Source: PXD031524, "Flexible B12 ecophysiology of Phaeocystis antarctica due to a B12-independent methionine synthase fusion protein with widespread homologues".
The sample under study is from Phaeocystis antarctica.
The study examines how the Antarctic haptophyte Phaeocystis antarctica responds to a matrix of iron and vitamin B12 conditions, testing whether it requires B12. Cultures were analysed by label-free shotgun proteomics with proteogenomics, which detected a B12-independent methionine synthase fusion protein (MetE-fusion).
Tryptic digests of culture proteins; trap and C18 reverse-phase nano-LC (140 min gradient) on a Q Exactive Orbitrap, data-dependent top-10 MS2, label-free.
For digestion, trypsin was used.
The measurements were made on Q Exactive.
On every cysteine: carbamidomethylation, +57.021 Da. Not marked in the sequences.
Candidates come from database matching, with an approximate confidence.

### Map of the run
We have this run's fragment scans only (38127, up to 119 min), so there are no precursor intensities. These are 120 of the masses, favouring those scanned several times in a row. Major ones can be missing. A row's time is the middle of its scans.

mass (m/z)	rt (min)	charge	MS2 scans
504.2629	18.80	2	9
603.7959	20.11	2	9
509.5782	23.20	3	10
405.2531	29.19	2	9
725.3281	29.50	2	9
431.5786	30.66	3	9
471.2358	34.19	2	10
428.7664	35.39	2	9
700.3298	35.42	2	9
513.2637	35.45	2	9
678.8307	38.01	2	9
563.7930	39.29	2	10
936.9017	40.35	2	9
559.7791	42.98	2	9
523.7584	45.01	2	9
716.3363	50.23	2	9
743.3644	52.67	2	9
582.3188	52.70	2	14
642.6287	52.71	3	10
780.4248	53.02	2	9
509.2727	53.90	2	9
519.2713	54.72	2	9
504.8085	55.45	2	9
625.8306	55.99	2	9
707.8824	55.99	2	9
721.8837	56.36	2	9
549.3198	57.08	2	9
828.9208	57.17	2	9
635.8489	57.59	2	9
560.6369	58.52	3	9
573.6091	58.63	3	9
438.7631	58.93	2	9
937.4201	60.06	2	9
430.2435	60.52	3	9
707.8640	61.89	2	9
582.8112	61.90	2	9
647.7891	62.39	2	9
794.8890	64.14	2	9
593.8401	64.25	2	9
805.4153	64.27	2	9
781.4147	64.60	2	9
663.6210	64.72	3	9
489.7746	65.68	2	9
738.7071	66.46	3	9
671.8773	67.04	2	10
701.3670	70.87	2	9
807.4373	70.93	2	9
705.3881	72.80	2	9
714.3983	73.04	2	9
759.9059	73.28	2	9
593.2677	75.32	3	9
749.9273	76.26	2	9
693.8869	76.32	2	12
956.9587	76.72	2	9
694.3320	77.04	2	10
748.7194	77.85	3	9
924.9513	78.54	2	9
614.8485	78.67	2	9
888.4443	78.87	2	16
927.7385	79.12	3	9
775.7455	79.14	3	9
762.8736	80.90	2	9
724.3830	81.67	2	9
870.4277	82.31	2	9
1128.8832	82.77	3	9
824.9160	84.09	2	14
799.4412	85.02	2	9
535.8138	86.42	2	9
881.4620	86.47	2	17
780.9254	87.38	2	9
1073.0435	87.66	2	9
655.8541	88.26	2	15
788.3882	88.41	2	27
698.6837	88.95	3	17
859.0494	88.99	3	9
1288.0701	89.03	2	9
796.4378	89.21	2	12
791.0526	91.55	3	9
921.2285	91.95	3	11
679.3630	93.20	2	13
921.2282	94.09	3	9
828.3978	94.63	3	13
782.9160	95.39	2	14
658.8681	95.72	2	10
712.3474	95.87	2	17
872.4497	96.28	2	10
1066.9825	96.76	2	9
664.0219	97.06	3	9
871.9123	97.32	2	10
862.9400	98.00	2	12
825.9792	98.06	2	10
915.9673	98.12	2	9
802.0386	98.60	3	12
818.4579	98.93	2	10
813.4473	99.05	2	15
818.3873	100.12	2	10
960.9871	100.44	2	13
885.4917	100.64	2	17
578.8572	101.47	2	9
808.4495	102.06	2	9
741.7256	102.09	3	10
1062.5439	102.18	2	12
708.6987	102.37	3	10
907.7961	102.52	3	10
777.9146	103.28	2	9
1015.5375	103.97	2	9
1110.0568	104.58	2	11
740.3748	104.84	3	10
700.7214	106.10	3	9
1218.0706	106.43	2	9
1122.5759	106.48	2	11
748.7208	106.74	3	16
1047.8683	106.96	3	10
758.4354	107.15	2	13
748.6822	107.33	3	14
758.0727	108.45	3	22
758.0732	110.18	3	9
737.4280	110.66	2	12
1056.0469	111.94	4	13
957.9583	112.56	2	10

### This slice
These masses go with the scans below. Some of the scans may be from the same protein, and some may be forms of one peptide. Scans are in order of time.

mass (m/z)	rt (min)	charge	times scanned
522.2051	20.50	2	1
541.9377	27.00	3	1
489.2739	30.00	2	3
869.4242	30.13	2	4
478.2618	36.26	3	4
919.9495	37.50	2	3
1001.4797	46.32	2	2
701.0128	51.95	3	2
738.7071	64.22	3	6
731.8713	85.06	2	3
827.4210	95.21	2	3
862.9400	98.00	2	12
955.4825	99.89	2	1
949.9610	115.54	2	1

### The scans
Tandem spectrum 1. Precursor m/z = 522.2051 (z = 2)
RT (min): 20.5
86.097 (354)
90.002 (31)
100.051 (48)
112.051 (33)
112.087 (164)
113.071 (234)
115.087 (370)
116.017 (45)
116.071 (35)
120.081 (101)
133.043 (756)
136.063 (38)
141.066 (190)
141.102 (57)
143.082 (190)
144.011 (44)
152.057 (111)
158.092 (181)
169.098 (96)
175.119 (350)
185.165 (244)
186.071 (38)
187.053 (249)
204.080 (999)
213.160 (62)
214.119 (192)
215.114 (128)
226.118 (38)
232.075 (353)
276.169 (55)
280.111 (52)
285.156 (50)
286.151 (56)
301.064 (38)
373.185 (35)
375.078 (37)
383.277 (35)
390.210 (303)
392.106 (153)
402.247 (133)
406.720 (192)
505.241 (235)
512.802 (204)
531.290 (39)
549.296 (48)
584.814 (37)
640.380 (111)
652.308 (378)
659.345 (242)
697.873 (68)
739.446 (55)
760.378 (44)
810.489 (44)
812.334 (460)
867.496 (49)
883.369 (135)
Match: CACFDNTR
Match confidence: very high
Labelled peaks: 112.087 = imm. R-NH3; 120.081 = imm. F; 133.043 = a1; 158.092 = y1-NH3; 175.119 = y1; 204.080 = a2; 232.075 = b2; 276.169 = y2; 373.185 = y3-NH3; 390.210 = y3; 392.106 = b3; 505.241 = y4; 652.308 = y5; 812.334 = y6; 883.369 = y7

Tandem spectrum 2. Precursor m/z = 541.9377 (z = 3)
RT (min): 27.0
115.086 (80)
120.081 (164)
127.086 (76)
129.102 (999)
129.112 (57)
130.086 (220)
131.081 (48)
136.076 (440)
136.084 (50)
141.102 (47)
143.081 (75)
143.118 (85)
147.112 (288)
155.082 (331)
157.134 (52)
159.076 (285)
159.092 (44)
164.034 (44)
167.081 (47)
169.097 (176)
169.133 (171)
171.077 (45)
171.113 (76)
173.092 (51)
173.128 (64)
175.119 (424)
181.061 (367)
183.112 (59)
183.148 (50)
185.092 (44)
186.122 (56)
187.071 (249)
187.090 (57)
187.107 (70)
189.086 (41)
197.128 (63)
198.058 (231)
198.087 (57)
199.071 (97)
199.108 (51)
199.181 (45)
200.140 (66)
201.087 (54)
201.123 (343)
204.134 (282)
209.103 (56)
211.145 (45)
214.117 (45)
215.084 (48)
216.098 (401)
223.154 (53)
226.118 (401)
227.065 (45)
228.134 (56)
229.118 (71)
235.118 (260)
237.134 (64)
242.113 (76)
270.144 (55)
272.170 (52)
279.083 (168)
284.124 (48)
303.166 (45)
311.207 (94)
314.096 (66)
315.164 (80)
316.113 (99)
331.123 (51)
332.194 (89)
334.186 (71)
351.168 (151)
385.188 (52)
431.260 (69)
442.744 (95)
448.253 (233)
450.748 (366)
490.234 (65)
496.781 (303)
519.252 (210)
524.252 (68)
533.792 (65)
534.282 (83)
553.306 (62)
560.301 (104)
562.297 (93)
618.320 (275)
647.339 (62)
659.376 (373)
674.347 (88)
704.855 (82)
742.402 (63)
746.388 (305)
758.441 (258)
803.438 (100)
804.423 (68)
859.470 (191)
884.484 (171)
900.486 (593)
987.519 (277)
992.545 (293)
Match: SQDAETPHVVEVQGK
Match confidence: very high
Labelled peaks: 129.102 = y1-H2O; 130.086 = y1-NH3; 147.112 = y1; 186.122 = y2-H2O; 187.107 = y2-NH3; 198.087 = b2-H2O; 199.071 = b2-NH3; 204.134 = y2; 216.098 = b2; 314.096 = b3-NH3; 315.164 = y3-NH3; 316.113 = DAE internal; 331.123 = b3; 332.194 = y3; 334.186 = PHV internal; 431.260 = y4; 448.253 = y8²⁺; 496.781 = y9²⁺; 560.301 = y5; 562.297 = PHVVE internal; 647.339 = y12²⁺; 659.376 = y6; 704.855 = y13²⁺; 758.441 = y7; 992.545 = y9

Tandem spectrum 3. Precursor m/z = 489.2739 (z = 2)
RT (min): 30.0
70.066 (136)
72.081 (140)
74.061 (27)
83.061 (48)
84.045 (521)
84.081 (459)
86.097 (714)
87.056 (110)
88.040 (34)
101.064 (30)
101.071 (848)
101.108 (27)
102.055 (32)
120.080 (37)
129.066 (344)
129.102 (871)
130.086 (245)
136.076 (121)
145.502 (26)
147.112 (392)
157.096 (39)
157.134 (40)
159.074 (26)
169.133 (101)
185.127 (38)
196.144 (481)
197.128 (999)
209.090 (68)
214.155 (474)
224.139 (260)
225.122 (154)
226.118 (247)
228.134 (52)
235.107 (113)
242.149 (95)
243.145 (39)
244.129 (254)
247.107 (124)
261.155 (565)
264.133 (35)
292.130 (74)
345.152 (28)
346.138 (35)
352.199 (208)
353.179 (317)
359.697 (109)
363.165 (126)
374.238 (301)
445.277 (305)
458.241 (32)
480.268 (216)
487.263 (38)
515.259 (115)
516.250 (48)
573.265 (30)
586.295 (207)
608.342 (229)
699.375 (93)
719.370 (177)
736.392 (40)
Match: QIQYALNK
Match confidence: very high
Labelled peaks: 84.045 = imm. Q-NH3; 84.081 = imm. K-NH3; 86.097 = imm. L/I; 87.056 = imm. N; 101.071 = a1; 101.108 = imm. K; 129.102 = y1-H2O; 130.086 = y1-NH3; 136.076 = imm. Y; 147.112 = y1; 157.134 = AL-CO internal; 185.127 = AL internal; 214.155 = a2; 224.139 = b2-H2O; 225.122 = b2-NH3; 228.134 = LN internal; 235.107 = YA internal; 242.149 = b2; 243.145 = y2-H2O; 244.129 = y2-NH3; 261.155 = y2; 264.133 = QY-CO internal; 292.130 = QY internal; 352.199 = b3-H2O; 353.179 = b3-NH3; 363.165 = QYA internal; 374.238 = y3; 445.277 = y4; 480.268 = prec-H2O²⁺; 515.259 = b4-H2O; 586.295 = b5-H2O; 608.342 = y5; 699.375 = b6-H2O; 719.370 = y6-NH3; 736.392 = y6

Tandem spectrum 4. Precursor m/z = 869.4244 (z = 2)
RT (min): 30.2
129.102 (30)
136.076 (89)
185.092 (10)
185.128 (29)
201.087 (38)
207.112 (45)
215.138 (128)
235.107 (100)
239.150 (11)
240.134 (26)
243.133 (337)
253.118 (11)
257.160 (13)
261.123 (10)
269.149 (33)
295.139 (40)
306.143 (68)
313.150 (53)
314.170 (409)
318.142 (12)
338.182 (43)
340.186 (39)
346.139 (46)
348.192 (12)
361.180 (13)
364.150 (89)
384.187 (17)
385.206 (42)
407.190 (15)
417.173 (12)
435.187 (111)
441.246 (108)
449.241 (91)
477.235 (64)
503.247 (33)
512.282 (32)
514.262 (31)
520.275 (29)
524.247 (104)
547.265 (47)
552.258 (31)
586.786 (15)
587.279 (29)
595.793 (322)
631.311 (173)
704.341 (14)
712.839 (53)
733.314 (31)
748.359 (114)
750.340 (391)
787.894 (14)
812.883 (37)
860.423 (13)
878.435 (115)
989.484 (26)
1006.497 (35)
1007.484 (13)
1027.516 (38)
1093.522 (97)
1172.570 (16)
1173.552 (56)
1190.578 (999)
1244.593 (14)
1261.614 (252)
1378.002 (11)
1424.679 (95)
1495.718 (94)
Match: IEAYAPSQKPEGERY
Match confidence: very high
Labelled peaks: 136.076 = imm. Y; 185.092 = PS internal; 201.087 = EA internal; 207.112 = AY-CO internal; 215.138 = a2; 235.107 = AY internal; 243.133 = b2; 257.160 = QK internal; 295.139 = PSQ-H2O internal; 306.143 = AYA internal; 313.150 = PSQ internal; 314.170 = b3; 338.182 = y2; 346.139 = EAY-H2O internal; 364.150 = EAY internal; 384.187 = APSQ internal; 435.187 = EAYA internal; 441.246 = PSQK internal; 449.241 = a4; 477.235 = b4; 524.247 = y4; 547.265 = y9²⁺; 586.786 = y10-H2O²⁺; 587.279 = y10-NH3²⁺; 595.793 = y10²⁺; 631.311 = y11²⁺; 712.839 = y12²⁺; 733.314 = y6-NH3; 748.359 = y13²⁺; 750.340 = y6; 812.883 = y14²⁺; 878.435 = y7; 1006.497 = y8; 1093.522 = y9; 1172.570 = y10-H2O; 1173.552 = y10-NH3; 1190.578 = y10; 1244.593 = y11-NH3; 1261.614 = y11; 1424.679 = y12; 1495.718 = y13

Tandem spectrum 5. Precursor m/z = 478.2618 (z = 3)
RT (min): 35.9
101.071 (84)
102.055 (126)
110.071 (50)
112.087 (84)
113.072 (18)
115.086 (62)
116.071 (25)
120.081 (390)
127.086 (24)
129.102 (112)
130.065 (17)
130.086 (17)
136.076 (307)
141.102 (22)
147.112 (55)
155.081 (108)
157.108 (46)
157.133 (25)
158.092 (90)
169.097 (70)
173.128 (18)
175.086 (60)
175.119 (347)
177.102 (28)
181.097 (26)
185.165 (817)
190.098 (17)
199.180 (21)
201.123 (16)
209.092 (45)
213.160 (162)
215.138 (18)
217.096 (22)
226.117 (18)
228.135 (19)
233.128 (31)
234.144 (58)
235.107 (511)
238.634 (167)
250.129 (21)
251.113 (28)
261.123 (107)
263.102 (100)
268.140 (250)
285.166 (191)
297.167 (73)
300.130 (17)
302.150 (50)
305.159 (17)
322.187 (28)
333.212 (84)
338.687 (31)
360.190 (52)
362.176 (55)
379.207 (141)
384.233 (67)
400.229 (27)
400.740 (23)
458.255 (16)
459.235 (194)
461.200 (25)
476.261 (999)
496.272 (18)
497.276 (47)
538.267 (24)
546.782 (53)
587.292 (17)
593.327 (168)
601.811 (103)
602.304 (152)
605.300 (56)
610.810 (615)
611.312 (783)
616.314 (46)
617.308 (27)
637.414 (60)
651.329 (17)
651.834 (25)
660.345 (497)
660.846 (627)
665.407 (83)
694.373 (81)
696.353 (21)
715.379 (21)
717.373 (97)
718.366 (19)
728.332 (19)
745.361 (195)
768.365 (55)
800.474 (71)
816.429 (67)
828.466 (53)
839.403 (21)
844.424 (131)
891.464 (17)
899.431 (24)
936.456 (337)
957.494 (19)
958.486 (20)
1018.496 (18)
Match: IVQRPAYEPGFR
Match confidence: very high
Labelled peaks: 101.071 = imm. Q; 102.055 = imm. E; 112.087 = imm. R-NH3; 120.081 = imm. F; 127.086 = PG-CO internal; 136.076 = imm. Y; 141.102 = PA-CO internal; 155.081 = PG internal; 157.108 = y1-H2O; 158.092 = y1-NH3; 169.097 = PA internal; 175.119 = y1; 185.165 = a2; 213.160 = b2; 228.135 = VQ internal; 235.107 = AY internal; 238.634 = y4²⁺; 285.166 = QR internal; 302.150 = PGF internal; 305.159 = y2-NH3; 322.187 = y2; 333.212 = b6²⁺; 379.207 = y3; 384.233 = VQR internal; 459.235 = y4-NH3; 461.200 = PAYE internal; 476.261 = y4; 538.267 = y9-NH3²⁺; 546.782 = y9²⁺; 587.292 = y5-H2O; 601.811 = y10-H2O²⁺; 602.304 = y10-NH3²⁺; 605.300 = y5; 610.810 = y10²⁺; 611.312 = y10²⁺+i; 637.414 = a6; 651.834 = y11-NH3²⁺; 660.345 = y11²⁺; 660.846 = y11²⁺+i; 665.407 = b6; 768.365 = y6; 800.474 = a7; 828.466 = b7; 839.403 = y7; 936.456 = y8

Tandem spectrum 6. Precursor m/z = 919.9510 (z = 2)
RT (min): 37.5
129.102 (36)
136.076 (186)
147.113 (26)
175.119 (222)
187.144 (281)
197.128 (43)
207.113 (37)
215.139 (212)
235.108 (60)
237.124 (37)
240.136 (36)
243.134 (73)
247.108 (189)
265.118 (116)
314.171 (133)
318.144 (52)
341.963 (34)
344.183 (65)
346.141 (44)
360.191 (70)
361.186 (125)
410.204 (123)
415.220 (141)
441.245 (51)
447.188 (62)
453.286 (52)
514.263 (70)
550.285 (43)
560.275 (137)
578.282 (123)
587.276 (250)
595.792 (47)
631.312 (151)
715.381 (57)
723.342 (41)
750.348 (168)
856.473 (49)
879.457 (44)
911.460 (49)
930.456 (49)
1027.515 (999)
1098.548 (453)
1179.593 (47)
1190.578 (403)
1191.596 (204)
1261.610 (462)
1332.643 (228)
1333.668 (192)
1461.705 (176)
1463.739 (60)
Match: YTIEAYAPSQKPEGER
Match confidence: very high
Labelled peaks: 136.076 = imm. Y; 175.119 = y1; 187.144 = TI-CO internal; 197.128 = TI-H2O internal; 207.113 = AY-CO internal; 215.139 = TI internal; 235.108 = AY internal; 237.124 = a2; 243.134 = IE internal; 247.108 = b2-H2O; 265.118 = b2; 314.171 = IEA internal; 344.183 = TIE internal; 360.191 = b3-H2O; 361.186 = y3; 415.220 = TIEA internal; 441.245 = PSQK internal; 514.263 = y9²⁺; 550.285 = a5; 560.275 = b5-H2O; 578.282 = b5; 587.276 = y5; 631.312 = y11²⁺; 715.381 = y6; 723.342 = b6-H2O; 930.456 = y8; 1027.515 = y9; 1098.548 = y10; 1261.610 = y11; 1332.643 = y12; 1461.705 = y13

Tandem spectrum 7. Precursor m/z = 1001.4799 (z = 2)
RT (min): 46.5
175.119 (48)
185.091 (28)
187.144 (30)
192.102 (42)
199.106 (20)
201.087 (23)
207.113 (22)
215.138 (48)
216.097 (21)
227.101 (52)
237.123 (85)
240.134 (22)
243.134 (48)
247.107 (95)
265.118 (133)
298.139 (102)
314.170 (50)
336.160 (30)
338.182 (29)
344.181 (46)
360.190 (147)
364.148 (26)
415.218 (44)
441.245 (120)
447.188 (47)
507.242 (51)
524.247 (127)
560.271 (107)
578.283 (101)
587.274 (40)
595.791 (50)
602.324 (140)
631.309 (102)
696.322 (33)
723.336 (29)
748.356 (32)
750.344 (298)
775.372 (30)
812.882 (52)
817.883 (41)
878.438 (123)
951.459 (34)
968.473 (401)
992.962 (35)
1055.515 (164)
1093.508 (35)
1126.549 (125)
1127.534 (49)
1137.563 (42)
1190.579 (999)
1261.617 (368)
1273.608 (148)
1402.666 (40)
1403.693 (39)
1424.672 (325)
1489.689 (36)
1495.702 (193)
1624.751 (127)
Relative to scan 6, the neutral mass is about 163.06 Da heavier. Shared peaks include scan 6's b2 and b5. Moved by the same mass: that scan's y1 to 338.182 (y2 here), y3 to 524.247 (y4 here), y5 to 750.344 (y6 here), y6 to 878.438 (y7 here), y8 to 1093.508 (y9 here).
Match: YTIEAYAPSQKPEGERY
Match confidence: very high
Labelled peaks: 185.091 = PS internal; 187.144 = TI-CO internal; 199.106 = PE-CO internal; 201.087 = EA internal; 215.138 = TI internal; 216.097 = SQ internal; 227.101 = PE internal; 237.123 = a2; 243.134 = IE internal; 247.107 = b2-H2O; 265.118 = b2; 314.170 = IEA internal; 338.182 = y2; 344.181 = TIE internal; 360.190 = b3-H2O; 364.148 = EAY internal; 415.218 = TIEA internal; 441.245 = PSQK internal; 507.242 = b4; 524.247 = y4; 560.271 = b5-H2O; 578.283 = b5; 587.274 = y10-NH3²⁺; 595.791 = y10²⁺; 631.309 = y11²⁺; 723.336 = b6-H2O; 748.356 = y13²⁺; 750.344 = y6; 812.882 = y14²⁺; 878.438 = y7; 992.962 = prec-NH3²⁺; 1093.508 = y9; 1190.579 = y10; 1261.617 = y11; 1424.672 = y12; 1495.702 = y13; 1624.751 = y14

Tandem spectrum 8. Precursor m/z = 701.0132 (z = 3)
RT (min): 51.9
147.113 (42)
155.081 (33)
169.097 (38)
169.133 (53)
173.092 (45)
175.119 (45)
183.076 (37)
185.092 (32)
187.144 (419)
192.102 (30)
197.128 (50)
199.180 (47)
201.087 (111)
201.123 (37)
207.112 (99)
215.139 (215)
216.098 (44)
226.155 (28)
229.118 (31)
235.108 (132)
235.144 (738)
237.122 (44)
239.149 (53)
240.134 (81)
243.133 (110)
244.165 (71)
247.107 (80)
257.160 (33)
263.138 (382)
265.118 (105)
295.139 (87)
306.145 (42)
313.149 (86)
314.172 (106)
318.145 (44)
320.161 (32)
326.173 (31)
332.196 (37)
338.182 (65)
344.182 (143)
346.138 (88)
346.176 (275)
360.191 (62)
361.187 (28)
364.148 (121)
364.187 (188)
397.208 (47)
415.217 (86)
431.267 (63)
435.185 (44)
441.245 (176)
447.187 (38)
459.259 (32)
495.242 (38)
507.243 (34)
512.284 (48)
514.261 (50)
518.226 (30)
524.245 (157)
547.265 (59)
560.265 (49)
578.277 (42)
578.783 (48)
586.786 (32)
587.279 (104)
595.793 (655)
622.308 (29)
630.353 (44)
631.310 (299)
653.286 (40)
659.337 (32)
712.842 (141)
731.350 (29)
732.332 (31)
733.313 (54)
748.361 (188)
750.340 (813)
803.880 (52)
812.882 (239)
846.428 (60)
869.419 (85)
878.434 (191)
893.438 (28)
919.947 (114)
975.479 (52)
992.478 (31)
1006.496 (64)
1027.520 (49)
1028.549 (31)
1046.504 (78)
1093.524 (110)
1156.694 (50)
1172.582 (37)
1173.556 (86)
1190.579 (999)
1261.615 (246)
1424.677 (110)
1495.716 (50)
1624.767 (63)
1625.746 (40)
Compared with scan 7, the neutral mass is about 99.07 Da heavier. Shared peaks include that scan's y10²⁺, y11, y11²⁺, y12, y13, y13²⁺, y14 and y14²⁺. Shifted by that mass: scan 7's b2 to 364.187 (b3 here).
Match: VYTIEAYAPSQKPEGERY
Match confidence: very high
Labelled peaks: 169.097 = AP internal; 173.092 = EA-CO internal; 183.076 = EA-H2O internal; 185.092 = PS internal; 187.144 = TI-CO internal; 197.128 = TI-H2O internal; 201.087 = EA internal; 207.112 = AY-CO internal; 215.139 = TI internal; 216.098 = SQ internal; 226.155 = KP internal; 235.108 = AY internal; 235.144 = a2; 237.122 = YT-CO internal; 243.133 = IE internal; 247.107 = YT-H2O internal; 257.160 = QK internal; 263.138 = b2; 265.118 = YT internal; 295.139 = PSQ-H2O internal; 306.145 = AYA internal; 313.149 = PSQ internal; 314.172 = IEA internal; 318.145 = y5-H2O²⁺; 326.173 = TIE-H2O internal; 338.182 = y2; 344.182 = TIE internal; 346.138 = EAY-H2O internal; 346.176 = b3-H2O; 364.148 = EAY internal; 364.187 = b3; 415.217 = TIEA internal; 435.185 = EAYA internal; 441.245 = PSQK internal; 459.259 = b4-H2O; 507.243 = YTIE internal; 524.245 = y4; 547.265 = y9²⁺; 586.786 = y10-H2O²⁺; 587.279 = y10-NH3²⁺; 595.793 = y10²⁺; 622.308 = y11-H2O²⁺; 631.310 = y11²⁺; 653.286 = y5; 659.337 = b6-H2O; 712.842 = y12²⁺; 732.332 = y6-H2O; 733.313 = y6-NH3; 748.361 = y13²⁺; 750.340 = y6; 803.880 = y14-H2O²⁺; 812.882 = y14²⁺; 869.419 = y15²⁺; 878.434 = y7; 893.438 = b8-H2O; 919.947 = y16²⁺; 992.478 = y17-H2O²⁺; 1006.496 = y8; 1093.524 = y9; 1173.556 = y10-NH3; 1190.579 = y10; 1261.615 = y11; 1424.677 = y12; 1495.716 = y13; 1624.767 = y14

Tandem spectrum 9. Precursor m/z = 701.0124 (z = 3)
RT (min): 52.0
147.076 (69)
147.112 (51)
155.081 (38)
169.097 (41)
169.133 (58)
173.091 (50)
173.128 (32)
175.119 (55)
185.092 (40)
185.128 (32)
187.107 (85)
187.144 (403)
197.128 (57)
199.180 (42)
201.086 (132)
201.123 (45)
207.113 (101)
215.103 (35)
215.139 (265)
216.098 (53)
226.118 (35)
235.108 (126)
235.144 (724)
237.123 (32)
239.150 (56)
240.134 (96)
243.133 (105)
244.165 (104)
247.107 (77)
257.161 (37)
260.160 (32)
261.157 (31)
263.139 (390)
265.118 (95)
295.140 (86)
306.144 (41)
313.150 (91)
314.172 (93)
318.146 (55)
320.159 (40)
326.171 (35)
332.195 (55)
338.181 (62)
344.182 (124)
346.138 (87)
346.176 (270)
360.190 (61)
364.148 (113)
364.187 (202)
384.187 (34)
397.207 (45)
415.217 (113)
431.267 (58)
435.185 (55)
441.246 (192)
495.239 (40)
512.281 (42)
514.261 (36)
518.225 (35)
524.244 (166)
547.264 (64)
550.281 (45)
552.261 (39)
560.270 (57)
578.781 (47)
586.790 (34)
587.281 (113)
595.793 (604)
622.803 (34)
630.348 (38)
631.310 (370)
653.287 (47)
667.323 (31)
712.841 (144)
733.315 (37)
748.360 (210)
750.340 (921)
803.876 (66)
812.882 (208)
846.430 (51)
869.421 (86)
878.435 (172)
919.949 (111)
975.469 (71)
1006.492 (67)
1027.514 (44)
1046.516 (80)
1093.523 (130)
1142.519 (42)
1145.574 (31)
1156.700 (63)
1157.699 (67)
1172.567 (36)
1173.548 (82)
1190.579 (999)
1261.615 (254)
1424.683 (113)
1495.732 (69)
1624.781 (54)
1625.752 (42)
Same precursor as scan 8 and at about the same time. Shared peaks include scan 8's y11, y11²⁺, y12, y12²⁺, y13²⁺, y14²⁺, y15²⁺ and y16²⁺.
Match: VYTIEAYAPSQKPEGERY
Match confidence: very high
Labelled peaks: 169.097 = AP internal; 173.091 = EA-CO internal; 185.092 = PS internal; 187.144 = TI-CO internal; 197.128 = TI-H2O internal; 201.086 = EA internal; 207.113 = AY-CO internal; 215.139 = TI internal; 216.098 = SQ internal; 235.108 = AY internal; 235.144 = a2; 237.123 = YT-CO internal; 243.133 = IE internal; 247.107 = YT-H2O internal; 257.161 = QK internal; 263.139 = b2; 265.118 = YT internal; 295.140 = PSQ-H2O internal; 306.144 = AYA internal; 313.150 = PSQ internal; 314.172 = IEA internal; 318.146 = y5-H2O²⁺; 326.171 = TIE-H2O internal; 338.181 = y2; 344.182 = TIE internal; 346.138 = EAY-H2O internal; 346.176 = b3-H2O; 364.148 = EAY internal; 364.187 = b3; 384.187 = APSQ internal; 415.217 = TIEA internal; 435.185 = EAYA internal; 441.246 = PSQK internal; 495.239 = y8-NH3²⁺; 524.244 = y4; 547.264 = y9²⁺; 586.790 = y10-H2O²⁺; 587.281 = y10-NH3²⁺; 595.793 = y10²⁺; 622.803 = y11-NH3²⁺; 631.310 = y11²⁺; 653.287 = y5; 712.841 = y12²⁺; 733.315 = y6-NH3; 748.360 = y13²⁺; 750.340 = y6; 803.876 = y14-H2O²⁺; 812.882 = y14²⁺; 869.421 = y15²⁺; 878.435 = y7; 919.949 = y16²⁺; 1006.492 = y8; 1093.523 = y9; 1172.567 = y10-H2O; 1173.548 = y10-NH3; 1190.579 = y10; 1261.615 = y11; 1424.683 = y12

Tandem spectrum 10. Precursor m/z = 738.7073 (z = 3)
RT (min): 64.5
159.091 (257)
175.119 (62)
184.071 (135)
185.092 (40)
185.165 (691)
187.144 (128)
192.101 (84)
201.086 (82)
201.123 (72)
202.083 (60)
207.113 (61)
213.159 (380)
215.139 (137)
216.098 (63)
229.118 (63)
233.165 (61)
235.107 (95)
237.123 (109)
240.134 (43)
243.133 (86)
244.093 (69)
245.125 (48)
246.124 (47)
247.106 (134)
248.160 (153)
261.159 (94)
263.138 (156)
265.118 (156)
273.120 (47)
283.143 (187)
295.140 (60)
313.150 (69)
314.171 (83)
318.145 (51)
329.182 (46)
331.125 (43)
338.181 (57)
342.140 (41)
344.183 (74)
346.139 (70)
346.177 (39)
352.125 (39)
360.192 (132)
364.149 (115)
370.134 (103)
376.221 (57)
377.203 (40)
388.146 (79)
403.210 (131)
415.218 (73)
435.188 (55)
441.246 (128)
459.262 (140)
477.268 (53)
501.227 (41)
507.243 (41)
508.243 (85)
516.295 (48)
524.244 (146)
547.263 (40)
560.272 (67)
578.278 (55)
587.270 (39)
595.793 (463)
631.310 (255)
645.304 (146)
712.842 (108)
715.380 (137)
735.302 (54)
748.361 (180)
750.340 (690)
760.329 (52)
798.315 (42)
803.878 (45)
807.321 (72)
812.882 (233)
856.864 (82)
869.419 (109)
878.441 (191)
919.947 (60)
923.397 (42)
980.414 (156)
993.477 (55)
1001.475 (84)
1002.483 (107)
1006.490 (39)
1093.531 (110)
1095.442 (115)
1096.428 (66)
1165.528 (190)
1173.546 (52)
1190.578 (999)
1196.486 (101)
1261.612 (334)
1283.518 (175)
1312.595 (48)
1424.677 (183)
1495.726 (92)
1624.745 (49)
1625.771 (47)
Against scan 8, the neutral mass is about 113.08 Da heavier. Shared peaks include that scan's y12, y12²⁺, y13, y13²⁺, y14, y14²⁺, y15²⁺ and y16²⁺. Moved by the same mass: that scan's b2 to 376.221 (b3 here), b3 to 477.268 (b4 here).
Match: LVYTIEAYAPSQKPEGERY
Match confidence: very high
Labelled peaks: 185.092 = PS internal; 185.165 = a2; 187.144 = TI-CO internal; 201.086 = EA internal; 207.113 = AY-CO internal; 213.159 = b2; 215.139 = TI internal; 216.098 = SQ internal; 235.107 = AY internal; 237.123 = YT-CO internal; 243.133 = IE internal; 247.106 = YT-H2O internal; 263.138 = VY internal; 265.118 = YT internal; 295.140 = PSQ-H2O internal; 313.150 = PSQ internal; 314.171 = IEA internal; 318.145 = y5-H2O²⁺; 338.181 = y2; 344.183 = TIE internal; 346.139 = EAY-H2O internal; 364.149 = EAY internal; 376.221 = b3; 415.218 = TIEA internal; 435.188 = EAYA internal; 441.246 = PSQK internal; 459.262 = b4-H2O; 477.268 = b4; 507.243 = YTIE internal; 524.244 = y4; 547.263 = y9²⁺; 595.793 = y10²⁺; 631.310 = y11²⁺; 712.842 = y12²⁺; 748.361 = y13²⁺; 750.340 = y6; 803.878 = y14-H2O²⁺; 812.882 = y14²⁺; 869.419 = y15²⁺; 878.441 = y7; 919.947 = y16²⁺; 1001.475 = y17²⁺; 1006.490 = y8; 1093.531 = y9; 1173.546 = y10-NH3; 1190.578 = y10; 1261.612 = y11; 1424.677 = y12; 1495.726 = y13; 1624.745 = y14

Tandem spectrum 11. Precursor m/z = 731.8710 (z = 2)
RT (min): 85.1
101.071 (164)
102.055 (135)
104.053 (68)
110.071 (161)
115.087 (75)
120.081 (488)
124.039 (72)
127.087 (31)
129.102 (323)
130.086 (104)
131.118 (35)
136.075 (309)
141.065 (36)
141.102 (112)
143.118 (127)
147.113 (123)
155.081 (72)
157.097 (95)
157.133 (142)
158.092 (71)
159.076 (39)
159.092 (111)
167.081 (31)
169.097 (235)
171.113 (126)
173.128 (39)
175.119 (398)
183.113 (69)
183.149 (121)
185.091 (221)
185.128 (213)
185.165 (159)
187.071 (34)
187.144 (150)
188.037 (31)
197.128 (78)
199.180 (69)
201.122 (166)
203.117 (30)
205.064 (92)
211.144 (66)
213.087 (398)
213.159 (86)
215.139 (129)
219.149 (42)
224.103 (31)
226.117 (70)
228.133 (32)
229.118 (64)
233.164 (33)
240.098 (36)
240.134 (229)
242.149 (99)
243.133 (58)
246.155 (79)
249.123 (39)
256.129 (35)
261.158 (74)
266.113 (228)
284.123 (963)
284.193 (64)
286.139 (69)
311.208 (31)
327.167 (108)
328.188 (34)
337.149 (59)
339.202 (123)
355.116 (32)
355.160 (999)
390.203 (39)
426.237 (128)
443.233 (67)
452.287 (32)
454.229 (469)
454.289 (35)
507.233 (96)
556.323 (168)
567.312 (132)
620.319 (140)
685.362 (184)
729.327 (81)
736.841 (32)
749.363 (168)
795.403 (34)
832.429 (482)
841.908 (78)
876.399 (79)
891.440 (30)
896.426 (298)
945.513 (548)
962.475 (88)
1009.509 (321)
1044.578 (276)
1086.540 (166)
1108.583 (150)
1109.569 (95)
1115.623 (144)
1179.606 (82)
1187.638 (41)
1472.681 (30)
Match: DPAAVLFEINM(ox)AR
Match confidence: very high
Labelled peaks: 102.055 = imm. E; 104.053 = imm. M; 120.081 = imm. F; 141.102 = PA-CO internal; 143.118 = AV-CO internal; 158.092 = y1-NH3; 169.097 = PA internal; 171.113 = AV internal; 175.119 = y1; 185.091 = a2; 185.165 = VL-CO internal; 213.087 = b2; 213.159 = VL internal; 215.139 = EI-CO internal; 228.133 = IN internal; 233.164 = LF-CO internal; 240.134 = PAA internal; 242.149 = AAV internal; 243.133 = EI internal; 246.155 = y2; 256.129 = a3; 261.158 = LF internal; 266.113 = b3-H2O; 284.123 = b3; 327.167 = a4; 337.149 = b4-H2O; 339.202 = PAAV internal; 355.160 = b4; 390.203 = LFE internal; 426.237 = a5; 443.233 = y4-CH4SO; 452.287 = PAAVL internal; 454.229 = b5; 507.233 = y4; 556.323 = y5-CH4SO; 567.312 = b6; 620.319 = y5; 685.362 = y6-CH4SO; 749.363 = y6; 832.429 = y7-CH4SO; 896.426 = y7; 945.513 = y8-CH4SO; 1009.509 = y8; 1044.578 = y9-CH4SO; 1108.583 = y9; 1115.623 = y10-CH4SO; 1179.606 = y10

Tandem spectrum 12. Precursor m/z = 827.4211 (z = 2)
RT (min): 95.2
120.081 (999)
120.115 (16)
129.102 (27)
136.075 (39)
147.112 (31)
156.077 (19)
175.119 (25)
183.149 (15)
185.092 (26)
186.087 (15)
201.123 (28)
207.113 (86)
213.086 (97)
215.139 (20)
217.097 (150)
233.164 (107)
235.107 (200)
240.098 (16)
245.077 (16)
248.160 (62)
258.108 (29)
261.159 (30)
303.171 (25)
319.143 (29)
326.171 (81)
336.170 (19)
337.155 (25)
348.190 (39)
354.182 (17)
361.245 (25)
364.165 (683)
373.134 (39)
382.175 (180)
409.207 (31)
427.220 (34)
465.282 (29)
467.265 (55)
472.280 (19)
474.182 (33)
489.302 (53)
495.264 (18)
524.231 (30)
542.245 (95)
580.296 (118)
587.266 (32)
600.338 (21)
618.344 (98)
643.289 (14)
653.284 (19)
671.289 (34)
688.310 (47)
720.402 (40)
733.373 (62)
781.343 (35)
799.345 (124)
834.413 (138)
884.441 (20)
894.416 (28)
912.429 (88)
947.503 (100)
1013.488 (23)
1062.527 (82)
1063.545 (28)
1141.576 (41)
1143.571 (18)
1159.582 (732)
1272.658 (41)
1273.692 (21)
Match: FSFLPDLTDEQITK
Match confidence: very high
Labelled peaks: 120.081 = imm. F; 129.102 = y1-H2O; 147.112 = y1; 185.092 = PD-CO internal; 207.113 = a2; 213.086 = PD internal; 215.139 = LT internal; 217.097 = b2-H2O; 233.164 = FL-CO internal; 235.107 = b2; 240.098 = EQ-H2O internal; 245.077 = DE internal; 248.160 = y2; 258.108 = EQ internal; 261.159 = FL internal; 326.171 = LPD internal; 348.190 = SFL internal; 354.182 = a3; 361.245 = y3; 364.165 = b3-H2O; 373.134 = DEQ internal; 382.175 = b3; 427.220 = PDLT internal; 467.265 = a4; 472.280 = y4-NH3; 474.182 = TDEQ internal; 489.302 = y4; 495.264 = b4; 542.245 = PDLTD internal; 580.296 = y10²⁺; 600.338 = y5-H2O; 618.344 = y5; 671.289 = PDLTDE internal; 733.373 = y6; 834.413 = y7; 947.503 = y8; 1062.527 = y9; 1141.576 = y10-H2O; 1159.582 = y10; 1272.658 = y11

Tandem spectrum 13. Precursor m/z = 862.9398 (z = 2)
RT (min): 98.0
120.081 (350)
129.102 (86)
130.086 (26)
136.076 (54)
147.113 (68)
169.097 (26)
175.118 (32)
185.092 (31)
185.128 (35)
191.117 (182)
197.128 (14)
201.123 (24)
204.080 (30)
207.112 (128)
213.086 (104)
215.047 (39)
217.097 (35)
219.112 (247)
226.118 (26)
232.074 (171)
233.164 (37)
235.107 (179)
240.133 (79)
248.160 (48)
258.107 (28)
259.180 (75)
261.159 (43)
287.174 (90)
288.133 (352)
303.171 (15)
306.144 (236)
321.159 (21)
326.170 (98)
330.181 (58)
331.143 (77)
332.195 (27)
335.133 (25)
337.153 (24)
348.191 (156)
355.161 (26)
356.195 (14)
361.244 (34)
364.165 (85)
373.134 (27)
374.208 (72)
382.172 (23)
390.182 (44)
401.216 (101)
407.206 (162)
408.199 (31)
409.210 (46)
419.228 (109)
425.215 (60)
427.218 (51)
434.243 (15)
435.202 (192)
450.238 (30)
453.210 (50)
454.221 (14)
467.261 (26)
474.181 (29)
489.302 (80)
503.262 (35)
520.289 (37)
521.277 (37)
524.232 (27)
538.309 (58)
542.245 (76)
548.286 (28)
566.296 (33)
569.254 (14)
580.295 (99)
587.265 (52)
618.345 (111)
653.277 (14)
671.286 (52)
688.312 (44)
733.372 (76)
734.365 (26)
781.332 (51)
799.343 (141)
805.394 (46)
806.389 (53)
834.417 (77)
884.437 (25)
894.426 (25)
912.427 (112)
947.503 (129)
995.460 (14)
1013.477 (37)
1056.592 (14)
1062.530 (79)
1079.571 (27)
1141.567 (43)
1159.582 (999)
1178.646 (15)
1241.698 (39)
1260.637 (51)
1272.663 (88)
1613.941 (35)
Relative to scan 12, the neutral mass is about 71.04 Da heavier. Recurring here: scan 12's y5, y6, y7, y8, y9, y10, y10²⁺ and y11. Moved by the same mass: scan 12's b2 to 306.144 (b3 here), b3 to 453.210 (b4 here), b4 to 566.296 (b5 here).
Match: AFSFLPDLTDEQITK
Match confidence: very high
Labelled peaks: 120.081 = imm. F; 129.102 = y1-H2O; 130.086 = y1-NH3; 147.113 = y1; 185.092 = PD-CO internal; 191.117 = a2; 207.112 = FS-CO internal; 213.086 = PD internal; 217.097 = FS-H2O internal; 219.112 = b2; 233.164 = FL-CO internal; 235.107 = FS internal; 248.160 = y2; 258.107 = EQ internal; 261.159 = FL internal; 288.133 = b3-H2O; 306.144 = b3; 326.170 = LPD internal; 330.181 = SFL-H2O internal; 348.191 = SFL internal; 361.244 = y3; 373.134 = DEQ internal; 425.215 = a4; 427.218 = PDLT internal; 435.202 = b4-H2O; 453.210 = b4; 474.181 = TDEQ internal; 489.302 = y4; 542.245 = PDLTD internal; 548.286 = b5-H2O; 566.296 = b5; 580.295 = y10²⁺; 618.345 = y5; 671.286 = PDLTDE internal; 733.372 = y6; 834.417 = y7; 947.503 = y8; 1062.530 = y9; 1141.567 = y10-H2O; 1159.582 = y10; 1272.663 = y11

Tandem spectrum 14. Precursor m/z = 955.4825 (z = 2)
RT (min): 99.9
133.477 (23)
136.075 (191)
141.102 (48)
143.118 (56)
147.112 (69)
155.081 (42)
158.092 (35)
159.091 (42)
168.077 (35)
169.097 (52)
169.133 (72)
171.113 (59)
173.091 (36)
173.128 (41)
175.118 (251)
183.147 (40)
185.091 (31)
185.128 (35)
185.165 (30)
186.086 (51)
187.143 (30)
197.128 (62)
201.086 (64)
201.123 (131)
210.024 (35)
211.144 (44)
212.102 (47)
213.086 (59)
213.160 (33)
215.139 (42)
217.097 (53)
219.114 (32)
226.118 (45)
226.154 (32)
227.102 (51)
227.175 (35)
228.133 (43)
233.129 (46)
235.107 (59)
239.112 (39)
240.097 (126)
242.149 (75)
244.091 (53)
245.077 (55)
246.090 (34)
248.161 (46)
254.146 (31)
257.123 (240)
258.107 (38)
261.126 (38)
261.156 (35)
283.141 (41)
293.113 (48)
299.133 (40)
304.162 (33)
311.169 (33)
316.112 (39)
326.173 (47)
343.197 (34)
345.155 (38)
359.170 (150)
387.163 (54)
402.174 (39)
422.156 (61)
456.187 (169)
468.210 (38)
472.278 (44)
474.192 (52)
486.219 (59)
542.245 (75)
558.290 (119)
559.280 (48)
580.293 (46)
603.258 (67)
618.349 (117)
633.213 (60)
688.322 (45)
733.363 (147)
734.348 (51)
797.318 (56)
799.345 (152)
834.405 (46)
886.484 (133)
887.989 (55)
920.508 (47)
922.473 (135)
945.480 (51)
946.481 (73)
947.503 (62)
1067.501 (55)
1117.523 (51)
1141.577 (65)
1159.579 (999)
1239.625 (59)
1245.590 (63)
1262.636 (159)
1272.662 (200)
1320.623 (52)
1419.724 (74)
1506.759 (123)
Compared with scan 13, this peptide measures about 185.09 Da heavier. Recurring here: scan 13's y1, y2, y5, y6, y8, y10, y10²⁺ and y11.
Match: QGAFSFLPDLTDEQITK
Match confidence: very high
Labelled peaks: 147.112 = y1; 158.092 = a2; 168.077 = b2-H2O; 186.086 = b2; 239.112 = b3-H2O; 240.097 = b3-NH3; 248.161 = y2; 257.123 = b3; 343.197 = QIT internal; 387.163 = b4-NH3; 472.278 = y4-NH3; 474.192 = b5-NH3; 486.219 = DEQI internal; 542.245 = PDLTD internal; 580.293 = y10²⁺; 618.349 = y5; 733.363 = y6; 734.348 = b7-NH3; 946.481 = prec-H2O²⁺; 947.503 = y8; 1141.577 = y10-H2O; 1159.579 = y10; 1272.662 = y11; 1419.724 = y12; 1506.759 = y13

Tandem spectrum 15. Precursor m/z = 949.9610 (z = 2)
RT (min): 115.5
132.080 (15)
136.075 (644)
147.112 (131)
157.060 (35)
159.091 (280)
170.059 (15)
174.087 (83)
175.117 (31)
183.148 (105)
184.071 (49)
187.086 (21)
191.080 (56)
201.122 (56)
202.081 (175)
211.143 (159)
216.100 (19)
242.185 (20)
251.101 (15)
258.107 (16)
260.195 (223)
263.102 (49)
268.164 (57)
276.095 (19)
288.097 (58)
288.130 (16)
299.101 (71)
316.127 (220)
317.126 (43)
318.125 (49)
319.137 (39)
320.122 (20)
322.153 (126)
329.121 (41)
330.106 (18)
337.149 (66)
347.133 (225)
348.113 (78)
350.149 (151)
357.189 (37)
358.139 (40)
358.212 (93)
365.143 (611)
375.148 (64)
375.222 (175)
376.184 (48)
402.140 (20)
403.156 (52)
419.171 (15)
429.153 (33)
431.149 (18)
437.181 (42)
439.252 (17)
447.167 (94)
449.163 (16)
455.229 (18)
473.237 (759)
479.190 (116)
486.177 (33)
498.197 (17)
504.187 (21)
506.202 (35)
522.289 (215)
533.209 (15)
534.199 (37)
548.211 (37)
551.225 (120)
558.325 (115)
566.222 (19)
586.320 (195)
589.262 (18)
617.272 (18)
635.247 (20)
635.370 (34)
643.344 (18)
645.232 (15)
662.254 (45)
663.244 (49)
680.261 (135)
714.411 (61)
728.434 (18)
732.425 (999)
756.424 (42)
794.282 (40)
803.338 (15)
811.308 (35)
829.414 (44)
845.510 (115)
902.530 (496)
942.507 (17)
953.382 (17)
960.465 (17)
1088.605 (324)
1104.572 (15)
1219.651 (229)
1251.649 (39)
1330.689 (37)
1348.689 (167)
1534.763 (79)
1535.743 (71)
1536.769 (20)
Match: NSYWEMWGLPLFDIK
Match confidence: very high
Labelled peaks: 136.075 = imm. Y; 147.112 = y1; 159.091 = imm. W; 174.087 = a2; 183.148 = LP-CO internal; 184.071 = b2-H2O; 202.081 = b2; 211.143 = LP internal; 242.185 = y2-H2O; 251.101 = SY internal; 260.195 = y2; 263.102 = FD internal; 268.164 = GLP internal; 316.127 = WE internal; 318.125 = MW internal; 322.153 = YW-CO internal; 337.149 = a3; 347.133 = b3-H2O; 348.113 = b3-NH3; 350.149 = YW internal; 357.189 = WGL internal; 358.212 = PLF internal; 365.143 = b3; 375.148 = MWG internal; 375.222 = y3; 376.184 = LFD internal; 419.171 = SYW-H2O internal; 437.181 = SYW internal; 447.167 = WEM internal; 473.237 = PLFD internal; 479.190 = YWE internal; 504.187 = EMWG internal; 522.289 = y4; 533.209 = b4-H2O; 534.199 = b4-NH3; 551.225 = b4; 566.222 = SYWE internal; 586.320 = PLFDI internal; 635.370 = y5; 662.254 = b5-H2O; 680.261 = b5; 714.411 = y6-H2O; 732.425 = y6; 794.282 = b6-NH3; 811.308 = b6; 845.510 = y7; 902.530 = y8; 1088.605 = y9; 1219.651 = y10; 1330.689 = y11-H2O; 1348.689 = y11; 1534.763 = y12

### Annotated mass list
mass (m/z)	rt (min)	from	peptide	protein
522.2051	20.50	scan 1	CACFDNTR	rbcS
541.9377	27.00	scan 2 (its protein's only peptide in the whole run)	SQDAETPHVVEVQGK	cGMP-dependent protein kinase (A0A7S0EKD2) (rests on one peptide)
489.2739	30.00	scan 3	QIQYALNK	rbcS
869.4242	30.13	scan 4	IEAYAPSQKPEGERY	rbcS
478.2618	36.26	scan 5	IVQRPAYEPGFR	rbcS
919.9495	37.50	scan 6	YTIEAYAPSQKPEGER	rbcS
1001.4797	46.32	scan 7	YTIEAYAPSQKPEGERY	rbcS
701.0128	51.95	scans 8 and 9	VYTIEAYAPSQKPEGERY	rbcS
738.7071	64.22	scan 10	LVYTIEAYAPSQKPEGERY	rbcS
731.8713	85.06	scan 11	DPAAVLFEINM(ox)AR	rbcS
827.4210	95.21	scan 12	FSFLPDLTDEQITK	rbcS
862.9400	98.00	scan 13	AFSFLPDLTDEQITK	rbcS
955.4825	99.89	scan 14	QGAFSFLPDLTDEQITK	rbcS
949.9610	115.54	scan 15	NSYWEMWGLPLFDIK	rbcS

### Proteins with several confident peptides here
- Scans 1, 3, 4, 5, 6, 7, 8, 9, 10, 11, 12, 13, 14 and 15: 13 peptides of Multifunctional fusion protein (rbcS, G9FID9). These scans cover residues 5-29, 45-72, 82-89, 99-110 and 121-139 of its 139 residues.